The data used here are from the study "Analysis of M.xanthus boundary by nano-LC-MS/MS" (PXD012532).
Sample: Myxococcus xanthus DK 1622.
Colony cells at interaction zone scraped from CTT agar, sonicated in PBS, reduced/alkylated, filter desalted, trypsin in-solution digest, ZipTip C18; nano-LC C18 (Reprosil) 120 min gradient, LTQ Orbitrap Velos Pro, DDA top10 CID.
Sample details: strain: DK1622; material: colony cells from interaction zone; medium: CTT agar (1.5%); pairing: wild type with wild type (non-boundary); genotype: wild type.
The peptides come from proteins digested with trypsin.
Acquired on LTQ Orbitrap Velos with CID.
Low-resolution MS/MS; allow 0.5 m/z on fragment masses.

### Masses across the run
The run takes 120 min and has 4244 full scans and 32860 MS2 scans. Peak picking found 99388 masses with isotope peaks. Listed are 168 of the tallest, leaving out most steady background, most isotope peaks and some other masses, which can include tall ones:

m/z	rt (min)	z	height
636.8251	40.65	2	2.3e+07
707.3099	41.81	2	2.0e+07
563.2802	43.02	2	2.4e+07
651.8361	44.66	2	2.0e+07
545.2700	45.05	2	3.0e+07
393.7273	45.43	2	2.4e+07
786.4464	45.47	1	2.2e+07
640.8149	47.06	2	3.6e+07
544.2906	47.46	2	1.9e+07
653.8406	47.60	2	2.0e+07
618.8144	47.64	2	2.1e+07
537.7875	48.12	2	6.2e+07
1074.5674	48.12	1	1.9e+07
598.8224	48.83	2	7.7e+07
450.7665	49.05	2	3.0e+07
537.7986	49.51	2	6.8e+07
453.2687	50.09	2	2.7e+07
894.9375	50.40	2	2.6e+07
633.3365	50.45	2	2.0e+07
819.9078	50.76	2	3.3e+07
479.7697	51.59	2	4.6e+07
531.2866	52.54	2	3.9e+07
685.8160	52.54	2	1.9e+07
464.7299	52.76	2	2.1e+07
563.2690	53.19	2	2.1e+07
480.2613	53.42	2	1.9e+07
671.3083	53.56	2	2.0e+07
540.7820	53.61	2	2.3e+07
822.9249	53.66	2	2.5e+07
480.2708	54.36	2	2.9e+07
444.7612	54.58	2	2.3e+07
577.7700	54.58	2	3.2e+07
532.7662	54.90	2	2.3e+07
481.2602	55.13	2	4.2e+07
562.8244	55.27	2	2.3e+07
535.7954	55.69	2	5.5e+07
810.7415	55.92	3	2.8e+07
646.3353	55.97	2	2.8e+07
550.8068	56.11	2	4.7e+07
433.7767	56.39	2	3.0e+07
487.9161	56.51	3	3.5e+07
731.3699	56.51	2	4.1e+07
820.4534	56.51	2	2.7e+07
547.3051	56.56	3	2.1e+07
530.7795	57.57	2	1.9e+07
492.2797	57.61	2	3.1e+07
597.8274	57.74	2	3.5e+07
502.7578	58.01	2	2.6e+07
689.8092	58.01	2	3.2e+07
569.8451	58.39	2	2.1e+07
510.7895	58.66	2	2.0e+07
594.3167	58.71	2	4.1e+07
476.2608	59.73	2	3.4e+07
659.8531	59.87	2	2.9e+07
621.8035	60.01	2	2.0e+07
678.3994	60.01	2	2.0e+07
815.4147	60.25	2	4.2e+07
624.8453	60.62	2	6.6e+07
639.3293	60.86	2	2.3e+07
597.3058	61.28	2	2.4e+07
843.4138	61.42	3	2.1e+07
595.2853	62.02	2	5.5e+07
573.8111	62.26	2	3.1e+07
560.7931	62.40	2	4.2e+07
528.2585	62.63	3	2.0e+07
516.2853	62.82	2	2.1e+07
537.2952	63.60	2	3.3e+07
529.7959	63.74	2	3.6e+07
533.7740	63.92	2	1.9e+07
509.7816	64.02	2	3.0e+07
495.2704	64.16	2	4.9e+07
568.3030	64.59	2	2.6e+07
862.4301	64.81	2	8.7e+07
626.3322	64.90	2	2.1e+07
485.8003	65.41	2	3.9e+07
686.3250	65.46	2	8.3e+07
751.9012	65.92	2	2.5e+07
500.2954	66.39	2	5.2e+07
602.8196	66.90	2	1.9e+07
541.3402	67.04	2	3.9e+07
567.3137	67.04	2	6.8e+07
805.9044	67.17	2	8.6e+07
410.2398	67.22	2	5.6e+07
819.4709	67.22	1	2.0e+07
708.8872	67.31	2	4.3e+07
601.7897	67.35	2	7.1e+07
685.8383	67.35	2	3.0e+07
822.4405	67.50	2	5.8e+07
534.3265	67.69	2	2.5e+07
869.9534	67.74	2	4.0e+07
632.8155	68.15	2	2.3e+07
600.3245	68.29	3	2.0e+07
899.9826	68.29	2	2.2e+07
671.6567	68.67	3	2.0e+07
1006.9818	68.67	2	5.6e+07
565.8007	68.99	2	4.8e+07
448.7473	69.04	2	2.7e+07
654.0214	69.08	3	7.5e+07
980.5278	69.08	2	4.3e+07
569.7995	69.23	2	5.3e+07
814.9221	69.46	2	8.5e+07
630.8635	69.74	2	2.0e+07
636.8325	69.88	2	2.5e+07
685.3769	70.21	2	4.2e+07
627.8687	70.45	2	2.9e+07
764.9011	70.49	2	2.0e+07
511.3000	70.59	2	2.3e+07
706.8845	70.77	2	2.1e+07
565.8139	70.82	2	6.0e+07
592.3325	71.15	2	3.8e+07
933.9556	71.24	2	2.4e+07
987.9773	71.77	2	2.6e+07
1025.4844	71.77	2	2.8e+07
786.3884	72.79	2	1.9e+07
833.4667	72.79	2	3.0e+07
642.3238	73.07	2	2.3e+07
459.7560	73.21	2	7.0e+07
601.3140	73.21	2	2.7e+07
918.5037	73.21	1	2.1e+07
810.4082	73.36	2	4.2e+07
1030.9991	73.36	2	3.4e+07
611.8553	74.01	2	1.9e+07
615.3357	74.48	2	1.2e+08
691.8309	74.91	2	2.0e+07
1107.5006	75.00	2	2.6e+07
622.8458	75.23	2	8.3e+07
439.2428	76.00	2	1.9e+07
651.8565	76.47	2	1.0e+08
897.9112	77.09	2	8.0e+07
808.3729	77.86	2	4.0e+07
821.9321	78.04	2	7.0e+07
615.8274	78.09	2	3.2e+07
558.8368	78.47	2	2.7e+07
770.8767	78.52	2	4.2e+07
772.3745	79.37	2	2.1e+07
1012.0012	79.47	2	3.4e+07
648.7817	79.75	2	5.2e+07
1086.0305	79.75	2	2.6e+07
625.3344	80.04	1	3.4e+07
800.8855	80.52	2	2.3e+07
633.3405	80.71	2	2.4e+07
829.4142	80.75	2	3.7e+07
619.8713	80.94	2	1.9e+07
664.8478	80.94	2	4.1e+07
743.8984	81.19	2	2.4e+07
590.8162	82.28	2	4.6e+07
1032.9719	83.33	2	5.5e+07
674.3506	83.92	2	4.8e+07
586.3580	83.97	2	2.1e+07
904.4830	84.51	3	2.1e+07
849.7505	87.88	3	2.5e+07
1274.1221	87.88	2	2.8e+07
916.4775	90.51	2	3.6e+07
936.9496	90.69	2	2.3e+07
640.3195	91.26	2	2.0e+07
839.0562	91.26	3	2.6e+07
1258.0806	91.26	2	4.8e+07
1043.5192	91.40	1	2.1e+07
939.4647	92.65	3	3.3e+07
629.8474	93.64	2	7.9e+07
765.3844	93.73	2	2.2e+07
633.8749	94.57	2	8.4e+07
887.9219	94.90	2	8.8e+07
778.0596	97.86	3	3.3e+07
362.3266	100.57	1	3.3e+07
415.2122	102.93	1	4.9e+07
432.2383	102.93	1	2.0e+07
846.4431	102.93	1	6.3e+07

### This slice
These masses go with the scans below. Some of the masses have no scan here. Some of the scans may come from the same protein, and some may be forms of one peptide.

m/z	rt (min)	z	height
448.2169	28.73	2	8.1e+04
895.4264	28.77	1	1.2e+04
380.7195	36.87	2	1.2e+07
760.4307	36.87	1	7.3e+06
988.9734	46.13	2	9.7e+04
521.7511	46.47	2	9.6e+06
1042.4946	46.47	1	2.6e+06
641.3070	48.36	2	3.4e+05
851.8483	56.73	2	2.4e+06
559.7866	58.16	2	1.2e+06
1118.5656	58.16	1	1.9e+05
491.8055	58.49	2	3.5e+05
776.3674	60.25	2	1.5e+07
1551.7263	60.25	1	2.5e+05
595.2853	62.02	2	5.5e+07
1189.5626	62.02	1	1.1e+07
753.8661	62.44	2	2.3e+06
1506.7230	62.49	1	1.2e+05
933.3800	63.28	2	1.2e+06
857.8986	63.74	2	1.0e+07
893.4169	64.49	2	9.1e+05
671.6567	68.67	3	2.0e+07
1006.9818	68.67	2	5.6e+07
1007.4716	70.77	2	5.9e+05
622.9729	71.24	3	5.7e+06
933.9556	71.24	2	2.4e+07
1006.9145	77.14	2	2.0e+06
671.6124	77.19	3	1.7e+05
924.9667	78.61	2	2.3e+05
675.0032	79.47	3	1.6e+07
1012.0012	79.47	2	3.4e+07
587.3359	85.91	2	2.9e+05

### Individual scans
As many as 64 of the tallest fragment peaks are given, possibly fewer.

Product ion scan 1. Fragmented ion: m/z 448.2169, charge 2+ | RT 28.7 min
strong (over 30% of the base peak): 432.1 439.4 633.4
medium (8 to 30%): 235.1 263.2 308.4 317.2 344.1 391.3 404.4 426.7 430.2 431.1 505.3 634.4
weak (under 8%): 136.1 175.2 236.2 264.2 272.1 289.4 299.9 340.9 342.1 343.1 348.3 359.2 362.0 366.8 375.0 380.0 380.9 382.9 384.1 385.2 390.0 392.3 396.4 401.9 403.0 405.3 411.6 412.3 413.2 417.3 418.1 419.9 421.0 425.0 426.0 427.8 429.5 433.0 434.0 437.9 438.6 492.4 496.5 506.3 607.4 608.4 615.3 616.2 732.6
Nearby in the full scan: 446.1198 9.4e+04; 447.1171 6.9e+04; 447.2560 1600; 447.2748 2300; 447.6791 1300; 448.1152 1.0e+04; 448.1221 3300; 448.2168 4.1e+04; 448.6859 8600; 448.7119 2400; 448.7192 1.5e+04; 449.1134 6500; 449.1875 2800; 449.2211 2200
Suggested sequence: YVQTDGGR - 0.99
Interpreted peaks: 235.1 = a2, 263.2 = b2, 289.4 = y3, 308.4 = y6-H2O++, 317.2 = y6++, 366.8 = y7++, 391.3 = b3, 392.3 = b3 isotope, 404.4 = y4, 405.3 = y4 isotope, 439.4 = prec-H2O++, 492.4 = b4, 505.3 = y5, 506.3 = y5 isotope, 607.4 = b5, 608.4 = b5 isotope, 615.3 = y6-H2O, 633.4 = y6, 634.4 = y6 isotope

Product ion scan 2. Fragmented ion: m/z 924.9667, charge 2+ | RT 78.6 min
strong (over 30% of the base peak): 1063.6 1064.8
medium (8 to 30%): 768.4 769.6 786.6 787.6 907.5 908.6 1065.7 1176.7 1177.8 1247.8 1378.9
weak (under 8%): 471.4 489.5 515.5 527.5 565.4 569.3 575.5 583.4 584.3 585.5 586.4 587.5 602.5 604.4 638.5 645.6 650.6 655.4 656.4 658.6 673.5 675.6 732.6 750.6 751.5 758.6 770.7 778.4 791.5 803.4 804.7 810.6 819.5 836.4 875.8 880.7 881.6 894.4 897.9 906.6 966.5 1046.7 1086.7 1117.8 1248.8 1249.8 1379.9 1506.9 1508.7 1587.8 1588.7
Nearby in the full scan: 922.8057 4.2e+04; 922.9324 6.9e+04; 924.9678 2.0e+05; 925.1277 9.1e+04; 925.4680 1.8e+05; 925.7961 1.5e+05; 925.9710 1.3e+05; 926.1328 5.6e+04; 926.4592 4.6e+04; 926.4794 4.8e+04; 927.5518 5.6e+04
Suggested sequence: TGLAQMALPYAQDAGVSR - 0.99
Interpreted peaks: 471.4 = b5, 489.5 = y5, 585.5 = b6-NH3, 587.5 = y6-NH3, 602.5 = b6, 604.4 = y6, 645.6 = a7, 673.5 = b7, 732.6 = y7, 758.6 = a8, 786.6 = b8, 787.6 = b8 isotope, 966.5 = y9, 1046.7 = b10, 1063.6 = y10, 1064.8 = y10 isotope, 1117.8 = b11, 1176.7 = y11, 1177.8 = y11 isotope, 1247.8 = y12, 1248.8 = y12 isotope, 1378.9 = y13, 1379.9 = y13 isotope, 1506.9 = y14, 1587.8 = b16, 1588.7 = b16 isotope

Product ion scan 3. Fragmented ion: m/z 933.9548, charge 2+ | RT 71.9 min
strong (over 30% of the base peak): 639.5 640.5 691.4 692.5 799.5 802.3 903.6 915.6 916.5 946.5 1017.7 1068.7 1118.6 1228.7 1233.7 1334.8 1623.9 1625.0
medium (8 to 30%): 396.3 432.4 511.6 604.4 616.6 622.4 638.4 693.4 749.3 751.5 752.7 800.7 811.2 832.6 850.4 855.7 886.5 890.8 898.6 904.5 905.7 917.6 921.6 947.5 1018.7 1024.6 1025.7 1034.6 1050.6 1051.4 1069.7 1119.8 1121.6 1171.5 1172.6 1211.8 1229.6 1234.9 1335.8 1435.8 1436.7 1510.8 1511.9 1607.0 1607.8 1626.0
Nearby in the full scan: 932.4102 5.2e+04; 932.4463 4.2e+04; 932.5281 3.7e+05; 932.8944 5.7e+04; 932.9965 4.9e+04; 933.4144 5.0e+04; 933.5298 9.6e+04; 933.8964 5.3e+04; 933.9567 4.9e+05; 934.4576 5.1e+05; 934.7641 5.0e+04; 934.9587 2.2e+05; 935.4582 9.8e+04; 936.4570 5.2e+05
Suggested sequence: FVNATTDTAFC[Carbamidomethyl]PANLPK - 0.99
Interpreted peaks: 432.4 = b4, 616.6 = b6-H2O, 622.4 = y6-NH3, 639.5 = y6, 640.5 = y6 isotope, 749.3 = b7, 799.5 = y7, 800.7 = y7 isotope, 811.2 = y15++, 832.6 = b8-H2O, 850.4 = b8, 903.6 = b9-H2O, 921.6 = b9, 946.5 = y8, 947.5 = y8 isotope, 1017.7 = y9, 1018.7 = y9 isotope, 1050.6 = b10-H2O, 1068.7 = b10, 1069.7 = b10 isotope, 1118.6 = y10, 1119.8 = y10 isotope, 1228.7 = b11, 1229.6 = b11 isotope, 1233.7 = y11, 1234.9 = y11 isotope, 1334.8 = y12, 1335.8 = y12 isotope, 1435.8 = y13, 1436.7 = y13 isotope, 1510.8 = b14, 1511.9 = b14 isotope, 1623.9 = b15, 1625.0 = b15 isotope

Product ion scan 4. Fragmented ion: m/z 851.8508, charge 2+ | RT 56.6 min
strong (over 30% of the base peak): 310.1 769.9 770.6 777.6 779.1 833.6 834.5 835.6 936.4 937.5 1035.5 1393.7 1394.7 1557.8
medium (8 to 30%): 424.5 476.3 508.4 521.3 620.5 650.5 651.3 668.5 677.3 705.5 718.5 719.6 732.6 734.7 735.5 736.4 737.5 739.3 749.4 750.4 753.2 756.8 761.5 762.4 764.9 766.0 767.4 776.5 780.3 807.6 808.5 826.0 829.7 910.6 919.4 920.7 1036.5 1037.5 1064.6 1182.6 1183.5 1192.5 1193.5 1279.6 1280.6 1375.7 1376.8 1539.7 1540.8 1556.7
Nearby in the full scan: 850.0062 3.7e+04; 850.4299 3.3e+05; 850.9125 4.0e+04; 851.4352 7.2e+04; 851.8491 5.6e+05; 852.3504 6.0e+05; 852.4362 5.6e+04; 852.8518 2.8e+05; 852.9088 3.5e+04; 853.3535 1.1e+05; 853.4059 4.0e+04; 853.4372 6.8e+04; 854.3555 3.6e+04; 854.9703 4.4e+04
Suggested sequence: FSDGNFVC[Carbamidomethyl]HQSNYQ - 0.99
Interpreted peaks: 310.1 = y2, 521.3 = b5, 651.3 = b6-NH3, 668.5 = b6 or y11-H2O++, 677.3 = y11++, 749.4 = b7-H2O, 750.4 = b7-NH3, 767.4 = b7, 776.5 = y6, 779.1 = b13++, 919.4 = y7-NH3, 936.4 = y7, 1035.5 = y8, 1036.5 = y8 isotope, 1064.6 = b9, 1182.6 = y9, 1183.5 = y9 isotope, 1192.5 = b10, 1193.5 = b10 isotope, 1279.6 = b11, 1280.6 = b11 isotope, 1375.7 = b12-H2O, 1393.7 = b12, 1394.7 = b12 isotope, 1539.7 = b13-NH3, 1556.7 = b13, 1557.8 = b13 isotope

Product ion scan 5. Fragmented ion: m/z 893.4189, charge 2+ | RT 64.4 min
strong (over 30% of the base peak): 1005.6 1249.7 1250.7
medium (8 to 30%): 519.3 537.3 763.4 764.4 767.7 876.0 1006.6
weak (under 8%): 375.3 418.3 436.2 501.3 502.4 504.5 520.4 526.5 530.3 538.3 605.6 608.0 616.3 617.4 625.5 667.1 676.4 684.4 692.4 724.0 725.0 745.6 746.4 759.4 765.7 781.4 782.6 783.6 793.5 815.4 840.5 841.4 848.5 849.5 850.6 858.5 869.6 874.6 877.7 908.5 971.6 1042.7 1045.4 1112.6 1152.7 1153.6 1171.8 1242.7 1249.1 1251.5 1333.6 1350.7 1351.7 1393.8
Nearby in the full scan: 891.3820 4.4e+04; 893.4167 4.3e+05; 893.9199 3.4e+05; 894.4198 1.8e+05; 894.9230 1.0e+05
Suggested sequence: AYSNTPFPDTSTELSR - 0.99
Interpreted peaks: 375.3 = y3, 418.3 = b4-H2O, 436.2 = b4, 504.5 = y4, 519.3 = b5-H2O, 537.3 = b5, 538.3 = b5 isotope, 616.3 = b6-H2O, 692.4 = y6, 763.4 = b7-H2O, 767.7 = y14-H2O++, 781.4 = b7, 782.6 = b7 isotope, 793.5 = y7, 908.5 = y8, 1005.6 = y9, 1006.6 = y9 isotope, 1152.7 = y10, 1249.7 = y11, 1250.7 = y11 isotope, 1350.7 = y12, 1351.7 = y12 isotope, 1393.8 = b13-H2O

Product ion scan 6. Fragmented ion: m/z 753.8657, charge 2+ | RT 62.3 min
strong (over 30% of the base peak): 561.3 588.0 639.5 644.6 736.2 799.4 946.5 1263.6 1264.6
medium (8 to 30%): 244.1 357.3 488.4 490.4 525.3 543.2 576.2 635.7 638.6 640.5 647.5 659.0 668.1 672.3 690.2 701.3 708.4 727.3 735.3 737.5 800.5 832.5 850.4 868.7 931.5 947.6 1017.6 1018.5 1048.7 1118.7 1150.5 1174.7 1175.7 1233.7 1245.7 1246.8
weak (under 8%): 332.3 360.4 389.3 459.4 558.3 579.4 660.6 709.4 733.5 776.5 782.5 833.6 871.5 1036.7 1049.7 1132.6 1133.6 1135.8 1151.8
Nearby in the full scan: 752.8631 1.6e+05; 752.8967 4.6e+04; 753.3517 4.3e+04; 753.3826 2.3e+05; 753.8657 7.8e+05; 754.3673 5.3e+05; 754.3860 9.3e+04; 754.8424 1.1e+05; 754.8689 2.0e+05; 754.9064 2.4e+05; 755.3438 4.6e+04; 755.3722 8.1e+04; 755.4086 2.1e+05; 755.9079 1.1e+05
Against scan 3, the neutral mass is about 360.18 Da lighter. The peaks in common include scan 3's y6, y7, y8, y9, y10 and y11. Moved by the same mass: that scan's b7 to 389.3 (b4 here), b8 to 490.4 (b5 here), b9 to 561.3 (b6 here), b10 to 708.4 (b7 here), b14 to 1150.5 (b11 here).
Suggested sequence: ATTDTAFC[Carbamidomethyl]PANLPK - 0.99
Interpreted peaks: 244.1 = y2, 357.3 = y3, 389.3 = b4, 490.4 = b5, 525.3 = y5-NH3, 543.2 = b6-H2O, 561.3 = b6, 639.5 = y6, 640.5 = y6 isotope, 659.0 = y12-H2O++, 668.1 = y12++, 708.4 = b7, 709.4 = b7 isotope, 782.5 = y7-NH3, 799.4 = y7, 800.5 = y7 isotope, 850.4 = b8-H2O, 946.5 = y8, 947.6 = y8 isotope, 1017.6 = y9, 1018.5 = y9 isotope, 1118.7 = y10, 1132.6 = b11-H2O, 1150.5 = b11, 1233.7 = y11, 1245.7 = b12-H2O, 1246.8 = b12-H2O isotope, 1263.6 = b12, 1264.6 = b12 isotope

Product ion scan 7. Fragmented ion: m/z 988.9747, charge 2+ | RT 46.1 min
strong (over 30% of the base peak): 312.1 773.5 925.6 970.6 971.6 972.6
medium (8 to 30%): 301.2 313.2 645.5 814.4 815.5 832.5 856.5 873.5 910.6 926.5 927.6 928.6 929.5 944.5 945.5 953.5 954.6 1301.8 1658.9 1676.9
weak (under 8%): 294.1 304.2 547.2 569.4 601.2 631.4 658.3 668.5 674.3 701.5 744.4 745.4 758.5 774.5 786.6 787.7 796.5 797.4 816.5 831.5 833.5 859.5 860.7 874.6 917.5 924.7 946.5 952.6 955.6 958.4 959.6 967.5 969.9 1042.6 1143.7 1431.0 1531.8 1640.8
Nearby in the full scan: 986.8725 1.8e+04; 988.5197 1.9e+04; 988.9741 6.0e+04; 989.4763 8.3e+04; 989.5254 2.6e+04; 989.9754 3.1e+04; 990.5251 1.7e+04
Suggested sequence: TSQETEGTTSVNEQALPGK - 0.90
Interpreted peaks: 301.2 = y3, 547.2 = b5, 658.3 = b6-H2O, 856.5 = y8, 917.5 = b9-H2O, 1042.6 = y10, 1143.7 = y11, 1301.8 = y13, 1531.8 = y15, 1658.9 = b16-H2O, 1676.9 = b16

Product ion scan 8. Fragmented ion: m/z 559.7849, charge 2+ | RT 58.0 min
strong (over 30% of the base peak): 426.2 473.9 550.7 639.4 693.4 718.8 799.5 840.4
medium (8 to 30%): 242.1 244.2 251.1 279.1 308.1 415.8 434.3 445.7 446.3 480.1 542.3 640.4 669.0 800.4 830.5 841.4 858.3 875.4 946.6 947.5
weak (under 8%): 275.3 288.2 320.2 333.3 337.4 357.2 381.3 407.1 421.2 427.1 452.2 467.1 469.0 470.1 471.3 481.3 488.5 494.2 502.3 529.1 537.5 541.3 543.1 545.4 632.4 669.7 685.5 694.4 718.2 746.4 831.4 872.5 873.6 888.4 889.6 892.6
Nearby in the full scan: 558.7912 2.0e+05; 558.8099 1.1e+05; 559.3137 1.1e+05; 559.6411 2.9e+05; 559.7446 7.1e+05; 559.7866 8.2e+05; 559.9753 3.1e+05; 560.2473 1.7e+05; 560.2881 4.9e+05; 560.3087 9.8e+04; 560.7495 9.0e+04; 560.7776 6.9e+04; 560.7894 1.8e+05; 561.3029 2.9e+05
Against scan 6, this peptide measures about 388.16 Da lighter. The peaks in common include scan 6's y2, y3, y6, y7 and y8. Shifted by that mass, divided by the ion's charge: that scan's b7 to 320.2 (b3 here), b12 to 875.4 (b8 here), y12++ to 473.9 (y8++ here).
Suggested sequence: TAFC[Carbamidomethyl]PANLPK - 0.99
Interpreted peaks: 244.2 = y2, 320.2 = b3, 357.2 = y3, 452.2 = a4, 471.3 = y4, 473.9 = y8++, 480.1 = b4, 481.3 = b4 isotope, 542.3 = y5, 543.1 = y5 isotope, 550.7 = prec-H2O++, 639.4 = y6, 640.4 = y6 isotope, 799.5 = y7, 800.4 = y7 isotope, 875.4 = b8, 946.6 = y8, 947.5 = y8 isotope

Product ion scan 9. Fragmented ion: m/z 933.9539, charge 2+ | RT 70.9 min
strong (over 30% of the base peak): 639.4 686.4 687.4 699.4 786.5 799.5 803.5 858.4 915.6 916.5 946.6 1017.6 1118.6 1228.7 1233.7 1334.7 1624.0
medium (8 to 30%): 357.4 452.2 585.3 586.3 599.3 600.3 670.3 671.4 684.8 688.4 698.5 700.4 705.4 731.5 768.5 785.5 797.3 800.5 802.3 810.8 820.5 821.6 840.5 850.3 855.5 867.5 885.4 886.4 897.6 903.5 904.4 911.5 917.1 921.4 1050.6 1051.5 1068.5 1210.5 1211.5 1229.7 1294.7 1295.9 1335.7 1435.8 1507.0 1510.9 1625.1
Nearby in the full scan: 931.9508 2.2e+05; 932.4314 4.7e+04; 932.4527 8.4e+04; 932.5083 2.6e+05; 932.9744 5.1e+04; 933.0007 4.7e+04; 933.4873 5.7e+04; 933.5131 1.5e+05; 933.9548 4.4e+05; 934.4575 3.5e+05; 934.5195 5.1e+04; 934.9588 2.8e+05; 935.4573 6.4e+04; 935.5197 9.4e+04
The same precursor as scan 3. Shared peaks include that scan's y6, y7, y8, y9, y10, y11, y12 and y13.
Suggested sequence: FVNATTDTAFC[Carbamidomethyl]PANLPK - 0.99
Interpreted peaks: 357.4 = y3, 639.4 = y6, 731.5 = b7-H2O, 799.5 = y7, 800.5 = y7 isotope, 903.5 = b9-H2O, 921.4 = b9, 946.6 = y8, 1017.6 = y9, 1050.6 = b10-H2O, 1051.5 = b10-NH3, 1068.5 = b10, 1118.6 = y10, 1210.5 = b11-H2O, 1211.5 = b11-H2O isotope, 1228.7 = b11, 1229.7 = b11 isotope, 1233.7 = y11, 1334.7 = y12, 1335.7 = y12 isotope, 1435.8 = y13, 1510.9 = b14

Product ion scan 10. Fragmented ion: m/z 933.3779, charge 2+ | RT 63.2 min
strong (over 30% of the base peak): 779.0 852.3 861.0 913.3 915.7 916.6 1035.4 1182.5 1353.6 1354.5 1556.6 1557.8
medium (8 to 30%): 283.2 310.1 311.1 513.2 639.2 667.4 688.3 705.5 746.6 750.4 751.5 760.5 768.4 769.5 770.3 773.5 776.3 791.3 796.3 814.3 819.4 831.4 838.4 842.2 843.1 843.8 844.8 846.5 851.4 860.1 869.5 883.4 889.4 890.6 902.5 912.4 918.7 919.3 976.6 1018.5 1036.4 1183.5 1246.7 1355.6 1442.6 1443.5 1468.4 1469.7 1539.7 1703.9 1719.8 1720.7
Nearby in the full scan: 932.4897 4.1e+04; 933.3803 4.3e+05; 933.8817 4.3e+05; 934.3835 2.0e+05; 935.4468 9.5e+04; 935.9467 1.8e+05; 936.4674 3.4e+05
Compared with scan 4, this peptide measures about 163.05 Da heavier. Recurring here: that scan's y2, y6, y8 and y9. Shifted by that mass: that scan's b10 to 1355.6 (b11 here), b11 to 1442.6 (b12 here), b12 to 1556.6 (b13 here), b13 to 1719.8 (b14 here).
Suggested sequence: YFSDGNFVC[Carbamidomethyl]HQSNYQ - 0.99
Interpreted peaks: 283.2 = a2, 310.1 = y2, 311.1 = b2, 513.2 = b4, 639.2 = y5, 776.3 = y6, 814.3 = b7-NH3, 831.4 = b7, 852.3 = y14++, 912.4 = b8-H2O, 919.3 = y7-NH3, 1035.4 = y8, 1036.4 = y8 isotope, 1182.5 = y9, 1183.5 = y9 isotope, 1353.6 = y11, 1354.5 = y11 isotope, 1355.6 = b11, 1442.6 = b12, 1443.5 = b12 isotope, 1539.7 = b13-NH3, 1556.6 = b13, 1557.8 = b13 isotope, 1719.8 = b14

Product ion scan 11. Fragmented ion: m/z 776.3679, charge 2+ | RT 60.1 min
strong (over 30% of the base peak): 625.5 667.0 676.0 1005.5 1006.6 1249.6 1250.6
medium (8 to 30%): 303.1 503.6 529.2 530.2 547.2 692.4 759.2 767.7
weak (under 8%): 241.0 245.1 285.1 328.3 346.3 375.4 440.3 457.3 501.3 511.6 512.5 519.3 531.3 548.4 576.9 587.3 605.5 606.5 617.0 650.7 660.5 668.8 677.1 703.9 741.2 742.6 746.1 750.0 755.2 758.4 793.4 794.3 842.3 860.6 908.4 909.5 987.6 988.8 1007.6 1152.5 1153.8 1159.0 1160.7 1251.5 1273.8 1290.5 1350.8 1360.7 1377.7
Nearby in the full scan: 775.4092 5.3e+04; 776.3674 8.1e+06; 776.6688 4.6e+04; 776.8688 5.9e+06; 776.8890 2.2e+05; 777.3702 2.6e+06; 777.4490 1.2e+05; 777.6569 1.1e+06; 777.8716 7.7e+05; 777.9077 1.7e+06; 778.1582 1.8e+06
Against scan 5, the neutral mass is about 234.10 Da lighter. Shared peaks include that scan's y3, y6, y7, y8, y9, y10 and y11. Shifted by that mass: scan 5's b5 to 303.1 (b3 here), b7 to 547.2 (b5 here).
Suggested sequence: SNTPFPDTSTELSR - 0.99
Interpreted peaks: 245.1 = y2-NH3, 285.1 = b3-H2O, 303.1 = b3, 375.4 = y3, 503.6 = y9++, 519.3 = a5, 529.2 = b5-H2O, 547.2 = b5, 548.4 = b5 isotope, 576.9 = y10++, 625.5 = y11++, 667.0 = y12-H2O++, 676.0 = y12++, 692.4 = y6, 741.2 = b7-H2O, 759.2 = b7, 767.7 = prec-H2O++, 793.4 = y7, 794.3 = y7 isotope, 842.3 = b8-H2O, 908.4 = y8, 909.5 = y8 isotope, 1005.5 = y9, 1006.6 = y9 isotope, 1152.5 = y10, 1249.6 = y11, 1250.6 = y11 isotope, 1290.5 = b12, 1377.7 = b13

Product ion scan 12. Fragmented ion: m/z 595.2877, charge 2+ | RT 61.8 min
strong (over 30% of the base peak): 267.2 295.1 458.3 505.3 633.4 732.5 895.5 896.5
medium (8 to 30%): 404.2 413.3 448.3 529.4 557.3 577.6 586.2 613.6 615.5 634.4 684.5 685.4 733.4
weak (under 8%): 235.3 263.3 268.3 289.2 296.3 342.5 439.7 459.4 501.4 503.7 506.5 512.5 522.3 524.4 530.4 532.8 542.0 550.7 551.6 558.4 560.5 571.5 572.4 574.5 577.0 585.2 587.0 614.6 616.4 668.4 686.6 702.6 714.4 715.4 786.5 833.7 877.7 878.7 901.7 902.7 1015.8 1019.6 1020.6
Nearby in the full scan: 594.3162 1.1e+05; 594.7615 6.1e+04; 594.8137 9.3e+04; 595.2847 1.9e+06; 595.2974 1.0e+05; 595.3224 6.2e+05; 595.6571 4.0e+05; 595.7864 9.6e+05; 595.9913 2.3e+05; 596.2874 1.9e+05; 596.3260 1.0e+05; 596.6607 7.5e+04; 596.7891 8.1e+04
Against scan 1, the neutral mass is about 294.14 Da heavier. The peaks in common include that scan's y3, y4, y5 and y6. Moved by the same mass: scan 1's b2 to 557.3 (b4 here), b3 to 685.4 (b5 here), b4 to 786.5 (b6 here).
Suggested sequence: FFYVQTDGGR - 0.99
Interpreted peaks: 267.2 = a2, 289.2 = y3, 295.1 = b2, 404.2 = y4, 448.3 = y8++, 458.3 = b3, 459.4 = b3 isotope, 505.3 = y5, 506.5 = y5 isotope, 529.4 = a4, 557.3 = b4, 558.4 = b4 isotope, 586.2 = prec-H2O++, 633.4 = y6, 634.4 = y6 isotope, 668.4 = b5-NH3, 685.4 = b5, 714.4 = y7-H2O, 732.5 = y7, 733.4 = y7 isotope, 786.5 = b6, 895.5 = y8, 896.5 = y8 isotope

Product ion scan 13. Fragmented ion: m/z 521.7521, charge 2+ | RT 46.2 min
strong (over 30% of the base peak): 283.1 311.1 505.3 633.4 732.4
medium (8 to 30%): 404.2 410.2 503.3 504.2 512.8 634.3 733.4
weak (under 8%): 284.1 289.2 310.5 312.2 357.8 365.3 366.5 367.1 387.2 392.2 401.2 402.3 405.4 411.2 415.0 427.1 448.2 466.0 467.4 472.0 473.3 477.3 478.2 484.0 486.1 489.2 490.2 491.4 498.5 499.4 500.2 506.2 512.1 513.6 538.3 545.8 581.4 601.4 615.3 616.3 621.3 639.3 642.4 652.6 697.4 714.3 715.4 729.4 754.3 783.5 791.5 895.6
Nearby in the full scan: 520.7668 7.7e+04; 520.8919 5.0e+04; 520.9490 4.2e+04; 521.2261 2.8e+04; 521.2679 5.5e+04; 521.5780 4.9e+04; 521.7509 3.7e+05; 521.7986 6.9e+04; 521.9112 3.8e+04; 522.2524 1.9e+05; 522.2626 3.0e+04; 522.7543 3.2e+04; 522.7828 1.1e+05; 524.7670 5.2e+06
Relative to scan 1, the neutral mass is about 147.07 Da heavier. Recurring here: scan 1's y3, y4, y5 and y6. Moved by the same mass: scan 1's b2 to 410.2 (b3 here), b3 to 538.3 (b4 here), b4 to 639.3 (b5 here), b5 to 754.3 (b6 here).
Suggested sequence: FYVQTDGGR - 0.99
Interpreted peaks: 283.1 = a2, 289.2 = y3, 311.1 = b2, 387.2 = y4-NH3, 392.2 = b3-H2O, 404.2 = y4, 410.2 = b3, 411.2 = b3 isotope, 505.3 = y5, 506.2 = y5 isotope, 512.8 = prec-H2O++, 538.3 = b4, 615.3 = y6-H2O, 616.3 = y6-NH3, 621.3 = b5-H2O, 633.4 = y6, 634.3 = y6 isotope, 639.3 = b5, 732.4 = y7, 733.4 = y7 isotope, 754.3 = b6

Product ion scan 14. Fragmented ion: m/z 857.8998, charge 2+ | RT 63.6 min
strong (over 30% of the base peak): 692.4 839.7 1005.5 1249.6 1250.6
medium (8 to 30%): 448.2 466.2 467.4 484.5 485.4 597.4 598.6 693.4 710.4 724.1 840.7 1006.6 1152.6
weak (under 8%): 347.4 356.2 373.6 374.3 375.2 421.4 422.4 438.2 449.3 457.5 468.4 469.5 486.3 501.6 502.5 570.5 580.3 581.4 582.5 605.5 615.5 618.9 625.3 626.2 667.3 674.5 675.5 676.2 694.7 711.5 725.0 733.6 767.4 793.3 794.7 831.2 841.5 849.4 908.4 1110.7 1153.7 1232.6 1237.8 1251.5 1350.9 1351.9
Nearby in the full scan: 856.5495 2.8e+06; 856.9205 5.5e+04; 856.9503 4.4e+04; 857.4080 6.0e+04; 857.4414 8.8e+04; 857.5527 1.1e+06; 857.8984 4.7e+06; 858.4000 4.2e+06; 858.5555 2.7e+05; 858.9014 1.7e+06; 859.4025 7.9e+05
Against scan 5, this peptide measures about 71.04 Da lighter. Shared peaks include that scan's y6, y7, y8, y9, y10 and y11. Shifted by that mass: that scan's b5 to 466.2 (b4 here), b7 to 710.4 (b6 here).
Suggested sequence: YSNTPFPDTSTELSR - 0.99
Interpreted peaks: 438.2 = a4, 448.2 = b4-H2O, 466.2 = b4, 625.3 = y11++, 692.4 = y6, 693.4 = y6 isotope, 710.4 = b6, 711.5 = b6 isotope, 724.1 = y13-H2O++, 793.3 = y7, 908.4 = y8, 1005.5 = y9, 1006.6 = y9 isotope, 1152.6 = y10, 1153.7 = y10 isotope, 1232.6 = y11-NH3, 1249.6 = y11, 1250.6 = y11 isotope

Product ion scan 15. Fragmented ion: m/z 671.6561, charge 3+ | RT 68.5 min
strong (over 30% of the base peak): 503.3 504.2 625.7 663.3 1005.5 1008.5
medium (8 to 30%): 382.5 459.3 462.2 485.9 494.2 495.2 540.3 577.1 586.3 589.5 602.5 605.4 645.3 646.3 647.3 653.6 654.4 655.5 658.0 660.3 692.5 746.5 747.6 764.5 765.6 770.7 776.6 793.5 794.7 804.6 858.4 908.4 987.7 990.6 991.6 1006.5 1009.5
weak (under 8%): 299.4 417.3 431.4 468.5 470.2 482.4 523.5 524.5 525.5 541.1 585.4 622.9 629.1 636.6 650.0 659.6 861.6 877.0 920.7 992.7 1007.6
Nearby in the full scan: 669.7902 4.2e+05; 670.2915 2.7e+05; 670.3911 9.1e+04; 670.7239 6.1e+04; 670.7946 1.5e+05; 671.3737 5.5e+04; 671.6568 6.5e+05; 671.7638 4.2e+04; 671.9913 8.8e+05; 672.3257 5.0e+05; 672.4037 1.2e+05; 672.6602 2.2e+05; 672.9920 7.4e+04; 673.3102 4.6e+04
Against scan 5, this peptide measures about 227.12 Da heavier. Shared peaks include that scan's y6, y7, y8 and y9. Shifted by that mass: scan 5's b4 to 663.3 (b6 here), b5 to 764.5 (b7 here), b7 to 1008.5 (b9 here).
Suggested sequence: INAYSNTPFPDTSTELSR - 0.99
Interpreted peaks: 462.2 = b4, 503.3 = y9++, 577.1 = y10++, 605.4 = y5, 625.7 = y11++, 645.3 = b6-H2O, 646.3 = b6-NH3, 647.3 = b6-NH3 isotope, 663.3 = b6, 692.5 = y6, 746.5 = b14-H2O++ or b7-H2O, 764.5 = b7, 765.6 = b7 isotope, 776.6 = y14++, 793.5 = y7, 794.7 = y7 isotope, 858.4 = y15++, 861.6 = b8, 908.4 = y8, 1005.5 = y9, 1006.5 = y9 isotope, 1008.5 = b9, 1009.5 = b9 isotope

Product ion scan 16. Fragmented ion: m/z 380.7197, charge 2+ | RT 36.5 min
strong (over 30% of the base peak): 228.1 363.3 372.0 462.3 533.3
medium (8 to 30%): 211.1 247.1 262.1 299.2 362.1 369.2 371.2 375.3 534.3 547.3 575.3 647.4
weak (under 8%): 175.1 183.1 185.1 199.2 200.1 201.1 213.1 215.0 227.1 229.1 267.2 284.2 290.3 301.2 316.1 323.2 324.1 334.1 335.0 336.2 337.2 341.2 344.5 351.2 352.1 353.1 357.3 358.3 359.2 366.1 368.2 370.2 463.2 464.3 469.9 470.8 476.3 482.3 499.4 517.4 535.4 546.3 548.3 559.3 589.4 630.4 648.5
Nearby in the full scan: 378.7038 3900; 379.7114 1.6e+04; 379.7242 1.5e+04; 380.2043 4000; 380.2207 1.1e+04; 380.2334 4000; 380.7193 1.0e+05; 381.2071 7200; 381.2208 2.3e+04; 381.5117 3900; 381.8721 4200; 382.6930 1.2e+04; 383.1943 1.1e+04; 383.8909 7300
Suggested sequence: LNASISR - 0.95
Interpreted peaks: 175.1 = y1, 211.1 = b2-NH3, 228.1 = b2, 262.1 = y2, 299.2 = b3, 368.2 = b4-H2O, 369.2 = b4-NH3, 370.2 = b4-NH3 isotope, 372.0 = prec-H2O++, 375.3 = y3, 462.3 = y4, 463.2 = y4 isotope, 482.3 = b5-NH3, 499.4 = b5, 533.3 = y5, 534.3 = y5 isotope, 630.4 = y6-NH3, 647.4 = y6, 648.5 = y6 isotope

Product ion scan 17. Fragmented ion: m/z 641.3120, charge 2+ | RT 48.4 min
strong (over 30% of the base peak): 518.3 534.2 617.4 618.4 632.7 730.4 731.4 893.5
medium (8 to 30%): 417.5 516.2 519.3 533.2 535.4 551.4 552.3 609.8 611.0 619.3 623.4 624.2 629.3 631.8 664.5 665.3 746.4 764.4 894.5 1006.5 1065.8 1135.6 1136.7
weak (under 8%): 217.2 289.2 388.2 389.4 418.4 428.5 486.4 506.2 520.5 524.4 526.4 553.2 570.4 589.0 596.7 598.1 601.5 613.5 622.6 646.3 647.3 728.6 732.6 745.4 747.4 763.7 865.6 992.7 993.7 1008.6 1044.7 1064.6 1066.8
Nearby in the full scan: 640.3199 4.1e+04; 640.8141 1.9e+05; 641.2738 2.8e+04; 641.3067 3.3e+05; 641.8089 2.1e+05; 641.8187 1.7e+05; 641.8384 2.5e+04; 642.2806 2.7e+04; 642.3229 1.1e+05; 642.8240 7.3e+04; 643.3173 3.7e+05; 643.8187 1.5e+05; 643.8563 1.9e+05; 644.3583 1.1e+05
Suggested sequence: SEGN[Deamidated]YIVTGANR - 0.90
Interpreted peaks: 217.2 = b2, 289.2 = y2, 417.5 = y4, 418.4 = y4 isotope, 518.3 = y5, 519.3 = y5 isotope, 533.2 = y10++, 534.2 = b5-H2O, 552.3 = b5, 553.2 = b5 isotope, 617.4 = y6, 618.4 = y6 isotope, 632.7 = prec-H2O++, 647.3 = b6-H2O, 665.3 = b6, 730.4 = y7, 731.4 = y7 isotope, 746.4 = b7-H2O, 764.4 = b7, 893.5 = y8, 894.5 = y8 isotope, 1008.6 = y9, 1065.8 = y10, 1066.8 = y10 isotope

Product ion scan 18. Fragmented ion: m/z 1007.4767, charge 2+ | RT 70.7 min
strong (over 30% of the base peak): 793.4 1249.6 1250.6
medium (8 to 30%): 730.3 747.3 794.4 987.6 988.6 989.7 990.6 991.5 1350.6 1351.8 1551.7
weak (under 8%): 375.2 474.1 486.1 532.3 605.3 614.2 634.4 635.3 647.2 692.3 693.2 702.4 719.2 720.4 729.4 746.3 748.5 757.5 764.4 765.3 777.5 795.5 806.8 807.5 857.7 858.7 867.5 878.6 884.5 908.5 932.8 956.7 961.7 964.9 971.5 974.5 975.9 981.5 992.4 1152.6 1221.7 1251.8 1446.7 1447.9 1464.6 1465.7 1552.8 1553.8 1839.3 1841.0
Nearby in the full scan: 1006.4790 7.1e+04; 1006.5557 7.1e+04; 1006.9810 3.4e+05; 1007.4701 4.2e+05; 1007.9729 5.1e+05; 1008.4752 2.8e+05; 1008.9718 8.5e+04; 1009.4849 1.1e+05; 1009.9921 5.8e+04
Relative to scan 15, this peptide measures about 0.99 Da heavier. The peaks in common include scan 15's y5, y6 and y7.
Suggested sequence: IN[Deamidated]AYSNTPFPDTSTELSR - 0.90
Interpreted peaks: 375.2 = y3, 532.3 = b5-H2O, 605.3 = y5, 647.2 = b6-NH3, 692.3 = y6, 693.2 = y6 isotope, 747.3 = b7-H2O, 748.5 = b7-H2O isotope, 765.3 = b7, 793.4 = y7, 794.4 = y7 isotope, 981.5 = a9, 991.5 = b9-H2O, 1152.6 = y10, 1249.6 = y11, 1250.6 = y11 isotope, 1350.6 = y12, 1446.7 = y13-H2O, 1464.6 = y13, 1551.7 = y14, 1552.8 = y14 isotope

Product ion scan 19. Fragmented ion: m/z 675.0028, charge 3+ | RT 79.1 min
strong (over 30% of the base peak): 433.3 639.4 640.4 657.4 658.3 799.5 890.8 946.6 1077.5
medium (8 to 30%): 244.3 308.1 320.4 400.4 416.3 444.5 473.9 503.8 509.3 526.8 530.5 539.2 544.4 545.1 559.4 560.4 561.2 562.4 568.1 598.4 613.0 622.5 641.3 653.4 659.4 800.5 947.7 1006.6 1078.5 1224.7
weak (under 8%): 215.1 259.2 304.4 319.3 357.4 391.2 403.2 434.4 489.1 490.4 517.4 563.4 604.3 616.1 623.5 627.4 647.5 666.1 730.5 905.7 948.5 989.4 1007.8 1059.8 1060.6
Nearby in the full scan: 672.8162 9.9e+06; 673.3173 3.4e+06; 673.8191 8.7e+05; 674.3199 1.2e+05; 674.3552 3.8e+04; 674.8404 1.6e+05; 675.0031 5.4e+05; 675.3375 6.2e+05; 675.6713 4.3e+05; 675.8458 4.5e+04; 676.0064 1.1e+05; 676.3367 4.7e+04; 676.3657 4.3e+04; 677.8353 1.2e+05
Relative to scan 3, the neutral mass is about 156.09 Da heavier. Recurring here: that scan's y6, y7 and y8. Moved by the same mass: that scan's b7 to 905.7 (b9 here), b8 to 1006.6 (b10 here), b9 to 1077.5 (b11 here), b10 to 1224.7 (b12 here).
Suggested sequence: VGFVNATTDTAFC[Carbamidomethyl]PANLPK - 0.99
Interpreted peaks: 244.3 = y2, 304.4 = b3, 320.4 = y6++, 357.4 = y3, 400.4 = y7++, 403.2 = b4, 444.5 = b9-H2O++, 473.9 = y8++, 503.8 = b10++, 509.3 = y9++, 517.4 = b5, 530.5 = b11-H2O++, 539.2 = b11++, 613.0 = b12++, 622.5 = y6-NH3, 623.5 = y6-NH3 isotope, 639.4 = y6, 640.4 = y6 isotope, 799.5 = y7, 800.5 = y7 isotope, 890.8 = b17++, 905.7 = b9, 946.6 = y8, 947.7 = y8 isotope, 1006.6 = b10, 1007.8 = b10 isotope, 1077.5 = b11, 1078.5 = b11 isotope, 1224.7 = b12

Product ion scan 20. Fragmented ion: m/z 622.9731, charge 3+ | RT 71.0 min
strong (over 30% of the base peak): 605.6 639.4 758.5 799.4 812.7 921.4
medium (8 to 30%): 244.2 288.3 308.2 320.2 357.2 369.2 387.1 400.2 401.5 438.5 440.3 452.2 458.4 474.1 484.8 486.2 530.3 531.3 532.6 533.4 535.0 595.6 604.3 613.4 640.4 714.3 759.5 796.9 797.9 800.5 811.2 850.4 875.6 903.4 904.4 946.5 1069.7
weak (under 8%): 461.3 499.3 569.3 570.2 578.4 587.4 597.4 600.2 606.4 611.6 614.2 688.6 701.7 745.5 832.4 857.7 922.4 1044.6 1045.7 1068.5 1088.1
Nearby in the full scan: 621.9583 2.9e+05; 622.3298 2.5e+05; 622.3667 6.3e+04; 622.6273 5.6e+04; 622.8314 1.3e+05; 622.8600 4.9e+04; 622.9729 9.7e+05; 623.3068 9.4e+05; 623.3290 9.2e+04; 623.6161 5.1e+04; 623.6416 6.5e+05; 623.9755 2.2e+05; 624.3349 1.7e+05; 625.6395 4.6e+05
Same neutral mass as scan 3, at another charge. The peaks in common include that scan's b8, b9, b10, y6, y7, y8 and y15++.
Suggested sequence: FVNATTDTAFC[Carbamidomethyl]PANLPK - 0.99
Interpreted peaks: 244.2 = y2, 320.2 = y6++, 357.2 = y3, 400.2 = y7++, 452.2 = b9-H2O++, 461.3 = b9++, 474.1 = y8++, 533.4 = b5, 535.0 = b10++, 639.4 = y6, 640.4 = y6 isotope, 799.4 = y7, 800.5 = y7 isotope, 811.2 = y15++, 812.7 = b15++, 832.4 = b8-H2O, 850.4 = b8, 903.4 = b9-H2O, 904.4 = b9-H2O isotope, 921.4 = b9, 922.4 = b9 isotope, 946.5 = y8, 1068.5 = b10

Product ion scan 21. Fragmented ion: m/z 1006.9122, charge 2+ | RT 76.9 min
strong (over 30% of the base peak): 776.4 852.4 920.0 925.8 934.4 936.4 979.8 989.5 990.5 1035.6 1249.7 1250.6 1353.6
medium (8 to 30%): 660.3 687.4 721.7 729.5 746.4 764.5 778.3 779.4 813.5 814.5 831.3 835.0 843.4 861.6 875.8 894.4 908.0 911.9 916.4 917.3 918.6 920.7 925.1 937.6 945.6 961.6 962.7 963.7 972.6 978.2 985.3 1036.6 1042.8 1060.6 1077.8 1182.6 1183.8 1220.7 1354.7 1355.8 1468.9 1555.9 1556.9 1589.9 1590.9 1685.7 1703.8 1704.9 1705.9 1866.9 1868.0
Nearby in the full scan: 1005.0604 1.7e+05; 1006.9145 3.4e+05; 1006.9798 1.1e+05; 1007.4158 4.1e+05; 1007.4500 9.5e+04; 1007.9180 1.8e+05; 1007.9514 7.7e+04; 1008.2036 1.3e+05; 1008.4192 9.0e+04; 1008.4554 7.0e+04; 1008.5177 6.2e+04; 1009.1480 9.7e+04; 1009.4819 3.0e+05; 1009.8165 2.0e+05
Against scan 10, the neutral mass is about 147.07 Da heavier. Recurring here: that scan's y6, y8, y9 and y11. Shifted by that mass: that scan's b4 to 660.3 (b5 here), b13 to 1703.8 (b14 here), b14 to 1866.9 (b15 here).
Suggested sequence: FYFSDGNFVC[Carbamidomethyl]HQSNYQ - 0.99
Interpreted peaks: 660.3 = b5, 776.4 = y6, 778.3 = y13++, 813.5 = b7-H2O, 831.3 = b7, 918.6 = y7-H2O, 936.4 = y7, 937.6 = y7 isotope, 961.6 = b8-NH3, 1035.6 = y8, 1036.6 = y8 isotope, 1060.6 = b9-NH3, 1182.6 = y9, 1183.8 = y9 isotope, 1353.6 = y11, 1354.7 = y11 isotope, 1468.9 = y12, 1555.9 = y13, 1556.9 = y13 isotope, 1703.8 = b14, 1704.9 = b14 isotope, 1866.9 = b15, 1868.0 = b15 isotope

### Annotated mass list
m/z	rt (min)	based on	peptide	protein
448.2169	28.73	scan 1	YVQTDGGR	Uncharacterized protein (Q1D2V4)
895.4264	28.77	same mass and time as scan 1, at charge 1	YVQTDGGR	Uncharacterized protein (Q1D2V4)
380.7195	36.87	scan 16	LNASISR	Uncharacterized protein (Q1D2V4)
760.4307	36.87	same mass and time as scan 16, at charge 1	LNASISR	Uncharacterized protein (Q1D2V4)
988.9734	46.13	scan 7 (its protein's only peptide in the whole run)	TSQETEGTTSVNEQALPGK	GlsB/YeaQ/YmgE family stress response membrane protein (Q1CZT9) (rests on one peptide)
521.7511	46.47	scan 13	FYVQTDGGR	Uncharacterized protein (Q1D2V4)
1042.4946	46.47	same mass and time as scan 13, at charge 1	FYVQTDGGR	Uncharacterized protein (Q1D2V4)
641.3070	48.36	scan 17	SEGN[Deamidated]YIVTGANR	Uncharacterized protein (Q1D2V4)
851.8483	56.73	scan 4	FSDGNFVC[Carbamidomethyl]HQSNYQ	Uncharacterized protein (Q1D2V4)
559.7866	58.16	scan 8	TAFC[Carbamidomethyl]PANLPK	Uncharacterized protein (Q1D2V4)
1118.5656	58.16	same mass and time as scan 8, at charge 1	TAFC[Carbamidomethyl]PANLPK	Uncharacterized protein (Q1D2V4)
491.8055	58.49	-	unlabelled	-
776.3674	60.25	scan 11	SNTPFPDTSTELSR	Uncharacterized protein (Q1D2V4)
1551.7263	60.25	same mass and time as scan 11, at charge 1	SNTPFPDTSTELSR	Uncharacterized protein (Q1D2V4)
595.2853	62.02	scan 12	FFYVQTDGGR	Uncharacterized protein (Q1D2V4)
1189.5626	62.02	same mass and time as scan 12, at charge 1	FFYVQTDGGR	Uncharacterized protein (Q1D2V4)
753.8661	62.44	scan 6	ATTDTAFC[Carbamidomethyl]PANLPK	Uncharacterized protein (Q1D2V4)
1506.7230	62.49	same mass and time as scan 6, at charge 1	ATTDTAFC[Carbamidomethyl]PANLPK	Uncharacterized protein (Q1D2V4)
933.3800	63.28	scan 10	YFSDGNFVC[Carbamidomethyl]HQSNYQ	Uncharacterized protein (Q1D2V4)
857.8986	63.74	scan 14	YSNTPFPDTSTELSR	Uncharacterized protein (Q1D2V4)
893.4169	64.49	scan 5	AYSNTPFPDTSTELSR	Uncharacterized protein (Q1D2V4)
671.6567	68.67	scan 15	INAYSNTPFPDTSTELSR	Uncharacterized protein (Q1D2V4)
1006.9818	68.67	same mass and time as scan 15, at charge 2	INAYSNTPFPDTSTELSR	Uncharacterized protein (Q1D2V4)
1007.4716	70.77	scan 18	IN[Deamidated]AYSNTPFPDTSTELSR	Uncharacterized protein (Q1D2V4)
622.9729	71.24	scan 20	FVNATTDTAFC[Carbamidomethyl]PANLPK	Uncharacterized protein (Q1D2V4)
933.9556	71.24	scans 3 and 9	FVNATTDTAFC[Carbamidomethyl]PANLPK	Uncharacterized protein (Q1D2V4)
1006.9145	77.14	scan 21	FYFSDGNFVC[Carbamidomethyl]HQSNYQ	Uncharacterized protein (Q1D2V4)
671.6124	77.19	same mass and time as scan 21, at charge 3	FYFSDGNFVC[Carbamidomethyl]HQSNYQ	Uncharacterized protein (Q1D2V4)
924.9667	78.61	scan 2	TGLAQMALPYAQDAGVSR	Heat shock protein 70 family protein (Q1D1K1)
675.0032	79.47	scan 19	VGFVNATTDTAFC[Carbamidomethyl]PANLPK	Uncharacterized protein (Q1D2V4)
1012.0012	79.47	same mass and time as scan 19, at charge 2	VGFVNATTDTAFC[Carbamidomethyl]PANLPK	Uncharacterized protein (Q1D2V4)
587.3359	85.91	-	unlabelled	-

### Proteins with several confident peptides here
- Scans 1, 3, 4, 5, 6, 8, 9, 10, 11, 12, 13, 14, 15, 16, 17, 18, 19, 20 and 21: 16 peptides of Uncharacterized protein (MXAN_4860, Q1D2V4). These scans cover residues 215-233, 239-285 and 307-322 of its 322 residues.